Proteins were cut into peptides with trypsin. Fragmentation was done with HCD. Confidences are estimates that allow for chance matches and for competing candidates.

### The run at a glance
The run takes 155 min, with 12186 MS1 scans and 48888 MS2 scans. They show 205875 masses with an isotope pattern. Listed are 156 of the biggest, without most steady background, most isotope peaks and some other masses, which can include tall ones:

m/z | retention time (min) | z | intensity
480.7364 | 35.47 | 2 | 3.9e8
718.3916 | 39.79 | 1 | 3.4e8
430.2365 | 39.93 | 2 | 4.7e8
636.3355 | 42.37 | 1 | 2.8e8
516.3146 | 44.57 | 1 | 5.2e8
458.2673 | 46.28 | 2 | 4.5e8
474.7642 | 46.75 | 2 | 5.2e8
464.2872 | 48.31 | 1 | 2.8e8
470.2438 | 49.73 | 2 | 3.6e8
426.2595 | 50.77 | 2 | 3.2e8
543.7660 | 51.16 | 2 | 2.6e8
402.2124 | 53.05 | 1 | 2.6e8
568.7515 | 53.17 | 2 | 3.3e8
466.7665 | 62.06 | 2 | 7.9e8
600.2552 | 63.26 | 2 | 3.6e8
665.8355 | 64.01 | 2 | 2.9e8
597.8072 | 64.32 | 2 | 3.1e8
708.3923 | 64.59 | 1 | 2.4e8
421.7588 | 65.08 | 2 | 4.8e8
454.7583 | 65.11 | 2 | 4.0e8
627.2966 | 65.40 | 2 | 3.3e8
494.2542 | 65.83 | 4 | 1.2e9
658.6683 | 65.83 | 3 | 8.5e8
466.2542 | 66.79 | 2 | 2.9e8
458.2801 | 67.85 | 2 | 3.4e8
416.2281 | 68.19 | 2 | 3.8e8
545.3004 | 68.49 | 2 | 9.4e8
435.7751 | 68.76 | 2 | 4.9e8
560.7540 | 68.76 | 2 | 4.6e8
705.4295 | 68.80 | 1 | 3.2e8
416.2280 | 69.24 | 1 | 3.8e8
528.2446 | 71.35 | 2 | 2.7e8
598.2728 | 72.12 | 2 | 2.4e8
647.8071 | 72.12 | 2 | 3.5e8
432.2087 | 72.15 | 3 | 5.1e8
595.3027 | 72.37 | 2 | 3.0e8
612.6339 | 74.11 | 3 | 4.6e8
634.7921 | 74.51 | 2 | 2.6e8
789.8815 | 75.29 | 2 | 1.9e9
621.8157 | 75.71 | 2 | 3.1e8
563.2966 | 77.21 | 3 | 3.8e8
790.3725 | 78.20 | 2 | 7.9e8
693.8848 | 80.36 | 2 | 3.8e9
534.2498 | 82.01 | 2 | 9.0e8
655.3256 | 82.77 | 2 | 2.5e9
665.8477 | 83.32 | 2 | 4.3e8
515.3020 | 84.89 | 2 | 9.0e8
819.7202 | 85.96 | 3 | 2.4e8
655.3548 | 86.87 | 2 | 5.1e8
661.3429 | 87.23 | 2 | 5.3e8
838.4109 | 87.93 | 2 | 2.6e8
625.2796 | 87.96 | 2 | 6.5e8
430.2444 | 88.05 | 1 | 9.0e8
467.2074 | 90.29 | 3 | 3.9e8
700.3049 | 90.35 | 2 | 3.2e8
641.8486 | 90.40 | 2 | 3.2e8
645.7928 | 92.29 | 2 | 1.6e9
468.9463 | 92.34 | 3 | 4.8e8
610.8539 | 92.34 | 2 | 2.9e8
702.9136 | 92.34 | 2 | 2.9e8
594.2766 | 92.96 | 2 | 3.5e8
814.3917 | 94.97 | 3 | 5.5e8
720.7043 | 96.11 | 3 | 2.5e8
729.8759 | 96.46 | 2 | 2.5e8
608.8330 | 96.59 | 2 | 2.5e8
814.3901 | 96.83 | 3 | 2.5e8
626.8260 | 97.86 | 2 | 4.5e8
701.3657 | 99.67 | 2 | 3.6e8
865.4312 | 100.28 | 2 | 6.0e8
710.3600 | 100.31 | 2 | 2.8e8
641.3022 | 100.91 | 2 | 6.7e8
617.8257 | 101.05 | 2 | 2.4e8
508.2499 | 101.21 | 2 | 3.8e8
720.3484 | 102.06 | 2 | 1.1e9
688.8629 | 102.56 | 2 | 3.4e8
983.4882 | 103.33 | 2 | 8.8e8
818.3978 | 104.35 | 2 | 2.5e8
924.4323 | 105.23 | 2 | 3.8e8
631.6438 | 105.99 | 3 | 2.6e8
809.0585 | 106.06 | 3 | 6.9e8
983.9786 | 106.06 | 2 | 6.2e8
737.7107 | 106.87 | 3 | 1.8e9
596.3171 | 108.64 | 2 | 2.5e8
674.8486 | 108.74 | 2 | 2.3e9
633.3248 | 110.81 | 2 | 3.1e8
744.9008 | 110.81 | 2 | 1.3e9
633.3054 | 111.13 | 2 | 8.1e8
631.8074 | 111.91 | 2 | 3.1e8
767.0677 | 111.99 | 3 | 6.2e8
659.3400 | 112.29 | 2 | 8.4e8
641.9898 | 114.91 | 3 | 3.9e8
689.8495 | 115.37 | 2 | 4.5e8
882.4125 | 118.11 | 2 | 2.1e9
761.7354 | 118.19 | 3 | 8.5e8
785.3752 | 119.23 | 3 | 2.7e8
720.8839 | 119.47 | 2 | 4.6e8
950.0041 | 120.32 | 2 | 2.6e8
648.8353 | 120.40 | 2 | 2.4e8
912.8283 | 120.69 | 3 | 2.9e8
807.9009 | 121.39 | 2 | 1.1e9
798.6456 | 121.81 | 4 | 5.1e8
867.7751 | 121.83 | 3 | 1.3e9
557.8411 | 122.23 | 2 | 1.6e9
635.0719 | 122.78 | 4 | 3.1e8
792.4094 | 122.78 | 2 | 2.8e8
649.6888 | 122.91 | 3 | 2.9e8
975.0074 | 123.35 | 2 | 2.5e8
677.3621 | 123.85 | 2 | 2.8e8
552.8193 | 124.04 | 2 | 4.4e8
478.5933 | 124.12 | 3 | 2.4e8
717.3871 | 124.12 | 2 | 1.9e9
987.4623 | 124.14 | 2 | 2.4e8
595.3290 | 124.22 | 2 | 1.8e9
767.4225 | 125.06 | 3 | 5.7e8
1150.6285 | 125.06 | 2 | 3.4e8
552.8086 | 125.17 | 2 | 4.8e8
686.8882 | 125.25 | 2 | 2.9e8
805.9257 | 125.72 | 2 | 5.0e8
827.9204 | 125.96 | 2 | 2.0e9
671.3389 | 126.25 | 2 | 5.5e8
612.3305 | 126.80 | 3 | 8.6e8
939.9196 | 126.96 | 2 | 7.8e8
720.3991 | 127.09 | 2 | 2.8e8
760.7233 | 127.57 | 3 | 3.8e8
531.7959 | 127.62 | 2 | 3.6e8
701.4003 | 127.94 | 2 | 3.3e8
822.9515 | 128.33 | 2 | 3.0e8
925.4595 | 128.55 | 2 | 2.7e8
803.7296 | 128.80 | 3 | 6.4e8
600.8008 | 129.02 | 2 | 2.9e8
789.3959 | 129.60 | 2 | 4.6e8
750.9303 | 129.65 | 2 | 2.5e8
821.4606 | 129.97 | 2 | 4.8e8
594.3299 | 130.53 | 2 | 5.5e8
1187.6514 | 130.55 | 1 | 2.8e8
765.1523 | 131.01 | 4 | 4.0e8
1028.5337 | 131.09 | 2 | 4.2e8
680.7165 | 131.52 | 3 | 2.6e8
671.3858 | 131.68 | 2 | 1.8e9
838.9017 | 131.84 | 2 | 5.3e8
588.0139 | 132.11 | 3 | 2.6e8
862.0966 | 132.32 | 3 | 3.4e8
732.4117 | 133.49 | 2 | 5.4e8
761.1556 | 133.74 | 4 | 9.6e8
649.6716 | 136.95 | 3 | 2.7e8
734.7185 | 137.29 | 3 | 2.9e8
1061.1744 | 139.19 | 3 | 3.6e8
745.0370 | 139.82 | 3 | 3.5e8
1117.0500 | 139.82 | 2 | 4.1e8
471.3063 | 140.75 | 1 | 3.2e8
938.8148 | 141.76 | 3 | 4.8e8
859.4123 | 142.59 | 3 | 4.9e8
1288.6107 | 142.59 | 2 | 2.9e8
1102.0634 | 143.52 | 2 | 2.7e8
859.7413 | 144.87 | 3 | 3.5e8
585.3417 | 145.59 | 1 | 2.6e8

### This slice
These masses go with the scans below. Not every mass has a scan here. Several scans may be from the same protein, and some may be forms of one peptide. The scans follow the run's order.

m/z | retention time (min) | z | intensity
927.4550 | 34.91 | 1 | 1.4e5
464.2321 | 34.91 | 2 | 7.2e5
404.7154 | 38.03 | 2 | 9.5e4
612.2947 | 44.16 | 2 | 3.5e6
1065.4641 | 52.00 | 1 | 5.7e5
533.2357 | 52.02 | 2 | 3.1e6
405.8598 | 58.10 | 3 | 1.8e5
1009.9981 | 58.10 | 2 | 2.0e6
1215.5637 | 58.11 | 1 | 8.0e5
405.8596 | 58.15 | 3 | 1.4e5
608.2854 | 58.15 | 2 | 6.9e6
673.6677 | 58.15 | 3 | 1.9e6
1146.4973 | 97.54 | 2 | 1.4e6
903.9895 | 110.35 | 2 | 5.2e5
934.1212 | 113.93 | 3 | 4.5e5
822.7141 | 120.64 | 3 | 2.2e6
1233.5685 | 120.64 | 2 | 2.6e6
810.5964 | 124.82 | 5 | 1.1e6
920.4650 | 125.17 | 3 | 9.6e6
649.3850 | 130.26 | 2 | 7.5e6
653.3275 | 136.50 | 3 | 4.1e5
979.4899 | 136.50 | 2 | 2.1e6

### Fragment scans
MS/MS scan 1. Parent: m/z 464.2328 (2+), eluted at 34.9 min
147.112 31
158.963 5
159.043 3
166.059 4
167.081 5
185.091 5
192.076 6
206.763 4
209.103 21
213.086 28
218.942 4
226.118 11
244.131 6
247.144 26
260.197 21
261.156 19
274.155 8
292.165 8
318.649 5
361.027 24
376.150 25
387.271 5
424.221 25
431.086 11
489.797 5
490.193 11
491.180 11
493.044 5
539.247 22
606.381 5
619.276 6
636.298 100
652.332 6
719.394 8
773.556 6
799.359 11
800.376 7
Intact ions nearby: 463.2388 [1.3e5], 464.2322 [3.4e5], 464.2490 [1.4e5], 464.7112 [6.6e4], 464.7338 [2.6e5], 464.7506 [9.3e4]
Best match: KYPDYNK (prob. 99%)
From: Membrane protein insertase YidC (yidC, Q6MGL3)
Ion assignments: 636.30 = y(5), 147.11 = y(1), 213.09 = internal-PD, 376.15 = internal-YPD, 424.22 = y(3), 539.25 = y(4), 261.16 = y(2), 799.36 = y(6), 490.19 = internal-PDYN, 292.17 = b(2), 274.16 = b(2)-18, 244.13 = y(2)-17, 619.28 = y(5)-17, 185.09 = internal-PD-28, 318.65 = y(5)^2

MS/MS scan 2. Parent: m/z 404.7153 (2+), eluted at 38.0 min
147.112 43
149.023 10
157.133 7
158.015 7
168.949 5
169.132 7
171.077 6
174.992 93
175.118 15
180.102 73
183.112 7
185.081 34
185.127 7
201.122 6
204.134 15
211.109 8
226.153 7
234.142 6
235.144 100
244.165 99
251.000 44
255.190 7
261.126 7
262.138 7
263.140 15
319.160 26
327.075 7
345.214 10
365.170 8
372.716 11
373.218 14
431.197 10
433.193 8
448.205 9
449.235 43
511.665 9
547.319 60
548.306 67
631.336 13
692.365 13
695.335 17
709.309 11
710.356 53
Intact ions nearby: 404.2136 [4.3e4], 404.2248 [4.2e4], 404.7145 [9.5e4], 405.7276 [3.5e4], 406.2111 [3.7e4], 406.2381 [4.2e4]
Best match: LM(+15.99)VSSAGK (prob. 99%)
From: Cell wall surface anchor family protein (Bd0705, Q6MPY3)
Ion assignments: 548.31 = y(6), 147.11 = y(1), 449.24 = y(5), 695.34 = y(7), 204.13 = y(2), 631.34 = y(7)-64, 372.72 = precursor-64^2, 261.13 = b(2)

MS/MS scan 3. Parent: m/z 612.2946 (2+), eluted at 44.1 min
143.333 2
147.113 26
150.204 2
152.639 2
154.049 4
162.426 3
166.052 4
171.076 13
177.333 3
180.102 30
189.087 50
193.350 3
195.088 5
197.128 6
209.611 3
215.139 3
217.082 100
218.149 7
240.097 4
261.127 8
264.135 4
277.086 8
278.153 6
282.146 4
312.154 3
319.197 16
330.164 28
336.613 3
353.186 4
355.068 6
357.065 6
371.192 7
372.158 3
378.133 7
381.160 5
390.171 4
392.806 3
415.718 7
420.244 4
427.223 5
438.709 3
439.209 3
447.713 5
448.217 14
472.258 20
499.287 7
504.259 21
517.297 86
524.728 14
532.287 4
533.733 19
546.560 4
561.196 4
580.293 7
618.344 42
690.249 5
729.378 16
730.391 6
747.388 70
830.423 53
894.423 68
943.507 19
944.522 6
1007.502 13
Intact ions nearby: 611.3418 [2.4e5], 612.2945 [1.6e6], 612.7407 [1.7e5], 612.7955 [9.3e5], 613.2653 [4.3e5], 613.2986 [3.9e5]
Best match: SEIM(+15.99)ETPTTAK (prob. 99%)
From: Membrane protein insertase YidC (yidC, Q6MGL3)
Ion assignments: 217.08 = b(2), 517.30 = y(5), 747.39 = y(7), 894.42 = y(8), 830.42 = y(8)-64, 189.09 = a(2), 618.34 = y(6), 330.16 = b(3), 147.11 = y(1), 504.26 = y(9)^2, 472.26 = y(9)-64^2, 943.51 = y(9)-64, 729.38 = y(7)-18, 319.20 = y(3), 1007.50 = y(9), 261.13 = internal-IM(+15.99), 277.09 = internal-M(+15.99)E, 580.29 = precursor-64^2, 499.29 = y(5)-18, 371.19 = internal-PTTA, 415.72 = y(8)-64^2, 218.15 = y(2), 378.13 = internal-M(+15.99)ET, 447.71 = y(8)^2, 420.24 = y(4), 390.17 = internal-EIM(+15.99), 372.16 = internal-EIM(+15.99)-18, 439.21 = y(8)-18^2+i, 438.71 = y(8)-18^2, 312.15 = b(3)-18

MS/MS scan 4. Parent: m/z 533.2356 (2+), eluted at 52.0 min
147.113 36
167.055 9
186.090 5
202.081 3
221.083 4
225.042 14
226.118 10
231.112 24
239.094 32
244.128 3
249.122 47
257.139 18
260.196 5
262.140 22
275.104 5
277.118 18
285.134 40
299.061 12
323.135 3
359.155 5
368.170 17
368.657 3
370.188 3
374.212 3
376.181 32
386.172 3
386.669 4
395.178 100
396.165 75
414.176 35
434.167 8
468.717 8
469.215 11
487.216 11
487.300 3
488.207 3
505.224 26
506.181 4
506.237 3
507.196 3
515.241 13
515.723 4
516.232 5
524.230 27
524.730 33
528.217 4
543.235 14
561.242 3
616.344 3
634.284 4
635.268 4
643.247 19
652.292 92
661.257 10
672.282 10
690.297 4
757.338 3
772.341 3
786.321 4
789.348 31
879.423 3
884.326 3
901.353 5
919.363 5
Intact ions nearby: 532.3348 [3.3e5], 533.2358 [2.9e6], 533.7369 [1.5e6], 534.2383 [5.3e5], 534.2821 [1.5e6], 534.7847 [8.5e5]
Best match: EFHFENDK (prob. 99%)
From: Membrane protein insertase YidC (yidC, Q6MGL3)
Ion assignments: 395.18 = y(6)^2, 652.29 = y(5), 396.17 = b(3)-18, 249.12 = a(2), 285.13 = internal-FH, 147.11 = y(1), 414.18 = b(3), 524.73 = precursor-18^2+i, 376.18 = y(3), 789.35 = y(6), 524.23 = precursor-18^2, 505.22 = y(4), 262.14 = y(2), 257.14 = internal-FH-28, 277.12 = b(2), 543.24 = b(4)-18, 487.22 = y(4)-18, 672.28 = b(5)-18, 468.72 = y(7)^2, 359.16 = y(3)-17, 901.35 = b(7)-18, 919.36 = b(7), 786.32 = b(6)-18, 635.27 = y(5)-17, 386.67 = y(6)-17^2, 634.28 = y(5)-18, 528.22 = internal-HFEN, 244.13 = y(2)-18, 386.17 = y(6)-18^2, 561.24 = b(4)

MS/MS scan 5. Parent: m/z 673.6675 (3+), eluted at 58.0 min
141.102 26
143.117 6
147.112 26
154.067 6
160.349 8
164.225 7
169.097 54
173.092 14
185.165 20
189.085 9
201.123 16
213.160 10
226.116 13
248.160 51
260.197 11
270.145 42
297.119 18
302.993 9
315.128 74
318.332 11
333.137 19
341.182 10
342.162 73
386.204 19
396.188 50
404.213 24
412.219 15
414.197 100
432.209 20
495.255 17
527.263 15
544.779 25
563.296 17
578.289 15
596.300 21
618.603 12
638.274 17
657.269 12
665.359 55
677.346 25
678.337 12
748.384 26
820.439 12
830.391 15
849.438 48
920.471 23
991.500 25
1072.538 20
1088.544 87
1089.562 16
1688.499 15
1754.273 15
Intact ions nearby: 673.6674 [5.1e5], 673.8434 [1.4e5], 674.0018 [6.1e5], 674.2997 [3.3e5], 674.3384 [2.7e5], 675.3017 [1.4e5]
Best match: PATAATTSETPAATANTVDTK (prob. 99%)
From: Membrane protein insertase YidC (yidC, Q6MGL3)
Ion assignments: 1088.54 = y(11), 169.10 = b(2), 248.16 = y(2), 849.44 = y(8), 270.15 = b(3), 147.11 = y(1), 141.10 = a(2), 748.38 = y(7), 544.78 = y(11)^2, 677.35 = y(6), 991.50 = y(10), 920.47 = y(9), 596.30 = b(7)-18, 386.20 = internal-ANTV, 495.26 = b(6)-18, 563.30 = y(5), 201.12 = internal-TV, 412.22 = b(5), 830.39 = b(9), 173.09 = y(3)-18^2, 341.18 = b(4), 189.09 = internal-TS

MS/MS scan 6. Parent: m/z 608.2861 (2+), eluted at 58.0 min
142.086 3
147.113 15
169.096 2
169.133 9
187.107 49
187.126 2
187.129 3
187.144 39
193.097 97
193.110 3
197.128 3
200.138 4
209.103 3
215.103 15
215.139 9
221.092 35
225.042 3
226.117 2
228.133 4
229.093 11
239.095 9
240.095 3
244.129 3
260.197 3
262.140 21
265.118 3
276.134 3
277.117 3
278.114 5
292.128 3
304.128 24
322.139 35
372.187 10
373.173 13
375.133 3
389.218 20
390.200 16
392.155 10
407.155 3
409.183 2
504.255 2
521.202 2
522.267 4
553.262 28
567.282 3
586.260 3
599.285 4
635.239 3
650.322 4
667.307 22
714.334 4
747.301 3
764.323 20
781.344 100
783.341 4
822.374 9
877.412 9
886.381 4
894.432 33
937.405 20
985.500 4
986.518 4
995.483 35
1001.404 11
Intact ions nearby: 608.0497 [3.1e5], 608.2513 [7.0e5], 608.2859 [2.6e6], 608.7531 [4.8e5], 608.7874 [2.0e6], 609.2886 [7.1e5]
Best match: GYTINNYQDK (prob. 99%)
From: Membrane protein insertase YidC (yidC, Q6MGL3)
Ion assignments: 781.34 = y(6), 193.10 = a(2), 187.14 = internal-TI-28, 221.09 = b(2), 995.48 = y(8), 322.14 = b(3), 894.43 = y(7), 553.26 = y(4), 304.13 = b(3)-18, 667.31 = y(5), 262.14 = y(2), 937.41 = b(8)-17, 764.32 = y(6)-17, 390.20 = y(3), 147.11 = y(1), 373.17 = y(3)-17, 229.09 = internal-NN, 392.16 = internal-NNY, 372.19 = y(3)-18, 877.41 = y(7)-17, 215.14 = internal-TI, 278.11 = internal-NY, 228.13 = internal-IN, 599.29 = precursor-18^2, 200.14 = internal-IN-28, 265.12 = internal-YT, 197.13 = internal-TI-18, 407.16 = internal-YQD, 244.13 = y(2)-18, 292.13 = internal-YQ, 521.20 = internal-NYQD

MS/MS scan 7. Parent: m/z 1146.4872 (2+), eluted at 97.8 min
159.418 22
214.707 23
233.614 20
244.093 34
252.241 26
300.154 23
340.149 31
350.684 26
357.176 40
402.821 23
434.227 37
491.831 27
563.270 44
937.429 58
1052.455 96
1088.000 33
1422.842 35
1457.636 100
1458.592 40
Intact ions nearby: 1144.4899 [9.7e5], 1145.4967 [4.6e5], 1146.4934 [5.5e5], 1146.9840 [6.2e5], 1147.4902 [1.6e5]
Best match: unassigned

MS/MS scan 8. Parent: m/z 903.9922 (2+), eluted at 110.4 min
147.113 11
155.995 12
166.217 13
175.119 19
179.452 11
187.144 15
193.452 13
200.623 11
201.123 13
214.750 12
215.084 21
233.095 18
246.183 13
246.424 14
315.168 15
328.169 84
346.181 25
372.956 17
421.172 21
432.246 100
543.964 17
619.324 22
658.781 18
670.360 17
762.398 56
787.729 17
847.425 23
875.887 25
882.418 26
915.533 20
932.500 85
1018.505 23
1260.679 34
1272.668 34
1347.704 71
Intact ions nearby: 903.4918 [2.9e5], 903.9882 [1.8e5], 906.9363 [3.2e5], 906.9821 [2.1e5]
Best match: MTLLSTGAVGIGTTAPTSK as its M+1 isotope (prob. 90%)
From: Cell wall surface anchor family protein (Bd0705, Q6MPY3)
Ion assignments: 432.25 = y(4), 932.50 = y(10), 328.17 = b(3)-18, 1347.70 = y(15), 762.40 = y(8), 1260.68 = y(14), 346.18 = b(3), 215.08 = b(2)-18, 233.10 = b(2), 201.12 = internal-LS, 147.11 = y(1)

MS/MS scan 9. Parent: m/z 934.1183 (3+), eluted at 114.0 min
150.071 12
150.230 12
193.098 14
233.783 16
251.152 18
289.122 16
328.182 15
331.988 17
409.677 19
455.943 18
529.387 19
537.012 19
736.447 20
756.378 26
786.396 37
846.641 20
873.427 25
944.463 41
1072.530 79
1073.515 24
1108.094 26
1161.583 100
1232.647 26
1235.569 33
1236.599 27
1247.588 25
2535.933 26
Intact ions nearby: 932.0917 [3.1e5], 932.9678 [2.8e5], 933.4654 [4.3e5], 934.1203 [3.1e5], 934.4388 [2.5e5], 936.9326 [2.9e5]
Best match: LHVVEQGN(+0.98)TTVQADAYGAASPYFFGR as its M+1 isotope (prob. 40%); alternatively LHVVEQ(+0.98)GNTTVQADAYGAASPYFFGR as its M+1 isotope (prob. 10%); alternatively LHVVEQGNTTVQ(+0.98)ADAYGAASPYFFGR as its M+1 isotope (prob. 5%)
From: Cell wall surface anchor family protein (Bd0705, Q6MPY3), if the peptide is right
Ion assignments (top candidate): 1161.58 = b(11)-18, 1072.53 = y(10), 944.46 = y(8), 786.40 = y(6), 1235.57 = y(11), 873.43 = y(7), 251.15 = b(2)

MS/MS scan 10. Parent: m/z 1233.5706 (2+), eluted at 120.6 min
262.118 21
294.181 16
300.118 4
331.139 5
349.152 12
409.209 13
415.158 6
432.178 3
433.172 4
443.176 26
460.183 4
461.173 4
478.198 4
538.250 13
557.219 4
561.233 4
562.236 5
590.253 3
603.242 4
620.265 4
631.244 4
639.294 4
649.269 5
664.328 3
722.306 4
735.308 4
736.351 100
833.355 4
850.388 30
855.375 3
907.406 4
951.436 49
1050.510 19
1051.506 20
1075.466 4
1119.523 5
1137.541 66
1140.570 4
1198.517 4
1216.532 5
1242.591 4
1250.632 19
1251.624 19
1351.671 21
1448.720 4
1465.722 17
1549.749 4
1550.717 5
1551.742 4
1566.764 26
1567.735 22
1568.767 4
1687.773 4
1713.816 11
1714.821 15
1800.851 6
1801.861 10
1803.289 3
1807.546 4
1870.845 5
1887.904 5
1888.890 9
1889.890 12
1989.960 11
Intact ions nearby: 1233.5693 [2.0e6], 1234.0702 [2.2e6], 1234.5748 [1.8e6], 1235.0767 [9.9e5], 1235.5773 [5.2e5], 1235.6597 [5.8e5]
Best match: FNSETSSFTNTISVTNPTEDFK (prob. 99%)
From: Membrane protein insertase YidC (yidC, Q6MGL3)
Ion assignments: 736.35 = y(6), 1137.54 = y(10), 951.44 = y(8), 850.39 = y(7), 443.18 = internal-PTED, 1566.76 = y(14), 262.12 = b(2), 1351.67 = y(12), 1051.51 = y(9)+i, 1050.51 = y(9), 1250.63 = y(11), 1465.72 = y(13), 294.18 = y(2), 1714.82 = y(15)+i, 538.25 = y(4), 409.21 = y(3), 349.15 = b(3), 1713.82 = y(15), 1801.86 = y(16)+i, 1800.85 = y(16), 331.14 = b(3)-18, 1216.53 = b(11), 1870.85 = y(17)-17, 1119.52 = y(10)-18, 1887.90 = y(17), 833.36 = y(7)-17, 735.31 = b(7)-18, 639.29 = y(5), 460.18 = b(4)-18, 461.17 = b(4)-17, 1549.75 = y(14)-17, 561.23 = b(5)-18, 1198.52 = b(11)-18, 478.20 = b(4)

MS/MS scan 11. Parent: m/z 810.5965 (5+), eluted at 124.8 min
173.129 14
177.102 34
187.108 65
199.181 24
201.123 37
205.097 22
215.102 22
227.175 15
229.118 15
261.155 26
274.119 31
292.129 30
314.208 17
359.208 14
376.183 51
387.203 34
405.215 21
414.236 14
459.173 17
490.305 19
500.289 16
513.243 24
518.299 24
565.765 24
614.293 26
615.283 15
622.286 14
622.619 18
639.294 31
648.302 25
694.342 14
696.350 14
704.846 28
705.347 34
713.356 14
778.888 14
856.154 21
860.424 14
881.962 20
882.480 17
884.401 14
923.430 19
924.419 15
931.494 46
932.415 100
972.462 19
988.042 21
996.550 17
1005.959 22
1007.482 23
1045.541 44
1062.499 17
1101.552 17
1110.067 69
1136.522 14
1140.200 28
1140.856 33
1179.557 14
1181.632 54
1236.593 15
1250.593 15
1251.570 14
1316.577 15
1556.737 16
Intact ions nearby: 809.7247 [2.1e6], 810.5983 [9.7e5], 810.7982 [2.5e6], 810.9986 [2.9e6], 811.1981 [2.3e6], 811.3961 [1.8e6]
Best match: GFSLLIPESIHTHASTSFLFPSYEHQDFFVTHN(+0.98)GGK (prob. 90%)
From: Membrane protein insertase YidC (yidC, Q6MGL3)
Ion assignments: 932.42 = y(16)^2, 187.11 = y(2)-17, 376.18 = y(4), 201.12 = internal-SL, 177.10 = a(2), 387.20 = b(4)-18, 274.12 = b(3)-18, 292.13 = b(3), 1140.20 = y(30)^3, 614.29 = y(6), 261.16 = y(3), 518.30 = b(5), 199.18 = internal-LL-28, 513.24 = y(5), 1007.48 = y(9), 205.10 = b(2), 1005.96 = y(17)^2, 405.22 = b(4), 490.31 = a(5), 923.43 = y(16)-18^2, 314.21 = internal-SLL, 1062.50 = y(18)^2, 500.29 = b(5)-18, 227.18 = internal-LL, 1250.59 = y(11), 173.13 = internal-SL-28, 713.36 = y(7), 860.42 = y(8), 1179.56 = y(20)^2

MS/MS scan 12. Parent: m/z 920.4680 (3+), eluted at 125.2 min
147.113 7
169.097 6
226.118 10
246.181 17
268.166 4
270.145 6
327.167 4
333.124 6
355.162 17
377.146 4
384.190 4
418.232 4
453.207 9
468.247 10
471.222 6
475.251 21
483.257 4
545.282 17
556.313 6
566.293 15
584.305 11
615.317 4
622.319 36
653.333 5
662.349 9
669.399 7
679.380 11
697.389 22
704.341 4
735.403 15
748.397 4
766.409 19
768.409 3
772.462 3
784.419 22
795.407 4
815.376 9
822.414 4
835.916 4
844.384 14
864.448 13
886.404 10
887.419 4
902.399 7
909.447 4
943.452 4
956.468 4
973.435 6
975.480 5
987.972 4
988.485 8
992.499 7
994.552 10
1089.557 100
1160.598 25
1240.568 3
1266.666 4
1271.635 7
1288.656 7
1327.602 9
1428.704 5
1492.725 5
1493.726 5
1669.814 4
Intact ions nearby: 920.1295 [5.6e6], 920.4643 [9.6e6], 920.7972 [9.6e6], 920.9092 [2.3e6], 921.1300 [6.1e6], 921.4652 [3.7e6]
Best match: PATGGSLLSPLGSQGM(+15.99)QAPQEIFGGDVK as its M+1 isotope (prob. 90%)
From: General secretion pathway protein D (gspD, Q6MMM9)
Ion assignments: 1089.56 = y(10), 622.32 = y(6), 1160.60 = y(11), 697.39 = b(8), 784.42 = b(9), 475.25 = y(5), 766.41 = b(9)-18, 246.18 = y(2), 545.28 = y(10)^2, 355.16 = internal-PQE, 566.29 = b(7)-18, 735.40 = y(7), 864.45 = y(8), 584.31 = b(7), 679.38 = b(8)-18, 226.12 = internal-PQ, 994.55 = b(11), 468.25 = internal-PQEI, 453.21 = b(6)-18, 147.11 = y(1), 1271.64 = y(12)-17, 992.50 = y(9), 1288.66 = y(12), 169.10 = b(2), 556.31 = a(7), 270.15 = b(3), 471.22 = b(6), 333.12 = internal-QGM(+15.99), 975.48 = y(9)-17, 1493.73 = y(14)+i, 1492.73 = y(14), 1428.70 = y(14)-64, 418.23 = y(4), 377.15 = internal-FGGD, 384.19 = b(5), 1266.67 = b(14), 1669.81 = b(18), 483.26 = internal-PLGSQ, 327.17 = b(4), 615.32 = internal-PQEIF, 268.17 = internal-PLG

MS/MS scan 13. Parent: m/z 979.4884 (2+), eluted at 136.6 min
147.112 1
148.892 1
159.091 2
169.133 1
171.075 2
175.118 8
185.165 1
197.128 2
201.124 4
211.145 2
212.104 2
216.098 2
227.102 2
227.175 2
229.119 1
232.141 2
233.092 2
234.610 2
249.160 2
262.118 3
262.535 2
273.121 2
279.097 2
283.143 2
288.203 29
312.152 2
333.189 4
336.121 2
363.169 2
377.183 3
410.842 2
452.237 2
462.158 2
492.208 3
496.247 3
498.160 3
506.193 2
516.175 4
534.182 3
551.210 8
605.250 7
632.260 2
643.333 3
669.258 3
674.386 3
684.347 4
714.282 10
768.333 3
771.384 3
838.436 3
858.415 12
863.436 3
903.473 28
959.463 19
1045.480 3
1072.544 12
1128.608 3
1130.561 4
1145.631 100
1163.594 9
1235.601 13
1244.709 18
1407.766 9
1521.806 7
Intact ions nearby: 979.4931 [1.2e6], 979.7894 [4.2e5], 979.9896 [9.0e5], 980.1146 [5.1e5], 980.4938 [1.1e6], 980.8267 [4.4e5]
Best match: YDGTNYVPNFLSLADIR (prob. 99%)
From: Cell wall surface anchor family protein (Bd0705, Q6MPY3)
Ion assignments: 1145.63 = y(10), 288.20 = y(2), 1244.71 = y(11), 714.28 = b(6), 1407.77 = y(12), 551.21 = b(5), 175.12 = y(1), 1521.81 = y(13), 201.12 = internal-LS, 534.18 = b(5)-17, 377.18 = internal-NYV, 262.12 = internal-NF, 674.39 = y(6), 1128.61 = y(10)-17, 216.10 = internal-TN, 279.10 = b(2), 212.10 = internal-PN, 336.12 = b(3), 273.12 = internal-GTN, 197.13 = internal-VP, 229.12 = internal-DI, 169.13 = internal-VP-28

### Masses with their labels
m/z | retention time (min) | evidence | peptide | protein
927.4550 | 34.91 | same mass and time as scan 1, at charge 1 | KYPDYNK | yidC
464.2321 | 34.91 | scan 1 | KYPDYNK | yidC
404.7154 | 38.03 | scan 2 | LM(+15.99)VSSAGK | Cell wall surface anchor family protein (Q6MPY3)
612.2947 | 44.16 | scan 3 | SEIM(+15.99)ETPTTAK | yidC
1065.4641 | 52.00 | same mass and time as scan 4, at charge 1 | EFHFENDK | yidC
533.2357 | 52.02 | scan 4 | EFHFENDK | yidC
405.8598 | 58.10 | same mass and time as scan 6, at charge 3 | GYTINNYQDK | yidC
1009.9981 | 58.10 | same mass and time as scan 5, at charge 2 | PATAATTSETPAATANTVDTK | yidC
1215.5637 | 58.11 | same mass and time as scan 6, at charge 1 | GYTINNYQDK | yidC
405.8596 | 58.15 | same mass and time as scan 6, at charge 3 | GYTINNYQDK | yidC
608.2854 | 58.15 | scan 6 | GYTINNYQDK | yidC
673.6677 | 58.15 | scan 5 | PATAATTSETPAATANTVDTK | yidC
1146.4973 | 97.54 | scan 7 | not assigned | -
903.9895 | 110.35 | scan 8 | MTLLSTGAVGIGTTAPTSK as its M+1 isotope | Cell wall surface anchor family protein (Q6MPY3)
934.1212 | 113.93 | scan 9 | LHVVEQGN(+0.98)TTVQADAYGAASPYFFGR as its M+1 isotope (only a guess) | Cell wall surface anchor family protein (Q6MPY3), if the peptide is right
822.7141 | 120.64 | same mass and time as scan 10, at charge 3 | FNSETSSFTNTISVTNPTEDFK | yidC
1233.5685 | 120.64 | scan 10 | FNSETSSFTNTISVTNPTEDFK | yidC
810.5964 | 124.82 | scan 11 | GFSLLIPESIHTHASTSFLFPSYEHQDFFVTHN(+0.98)GGK | yidC
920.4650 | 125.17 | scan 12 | PATGGSLLSPLGSQGM(+15.99)QAPQEIFGGDVK as its M+1 isotope | gspD
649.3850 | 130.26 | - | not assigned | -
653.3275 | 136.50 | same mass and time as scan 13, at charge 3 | YDGTNYVPNFLSLADIR | Cell wall surface anchor family protein (Q6MPY3)
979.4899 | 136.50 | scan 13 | YDGTNYVPNFLSLADIR | Cell wall surface anchor family protein (Q6MPY3)

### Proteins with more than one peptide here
- Scans 1, 3, 4, 5, 6, 10 and 11: 7 peptides of Membrane protein insertase YidC (yidC, Q6MGL3). These scans cover residues 36-42, 53-92, 106-115, 171-192 and 194-229 of its 539 residues.
- Scans 2, 8 and 13: 3 peptides of Cell wall surface anchor family protein (Bd0705, Q6MPY3). These scans cover residues 370-377, 530-546 and 698-716 of its 1267 residues. Scan 9 may belong here too.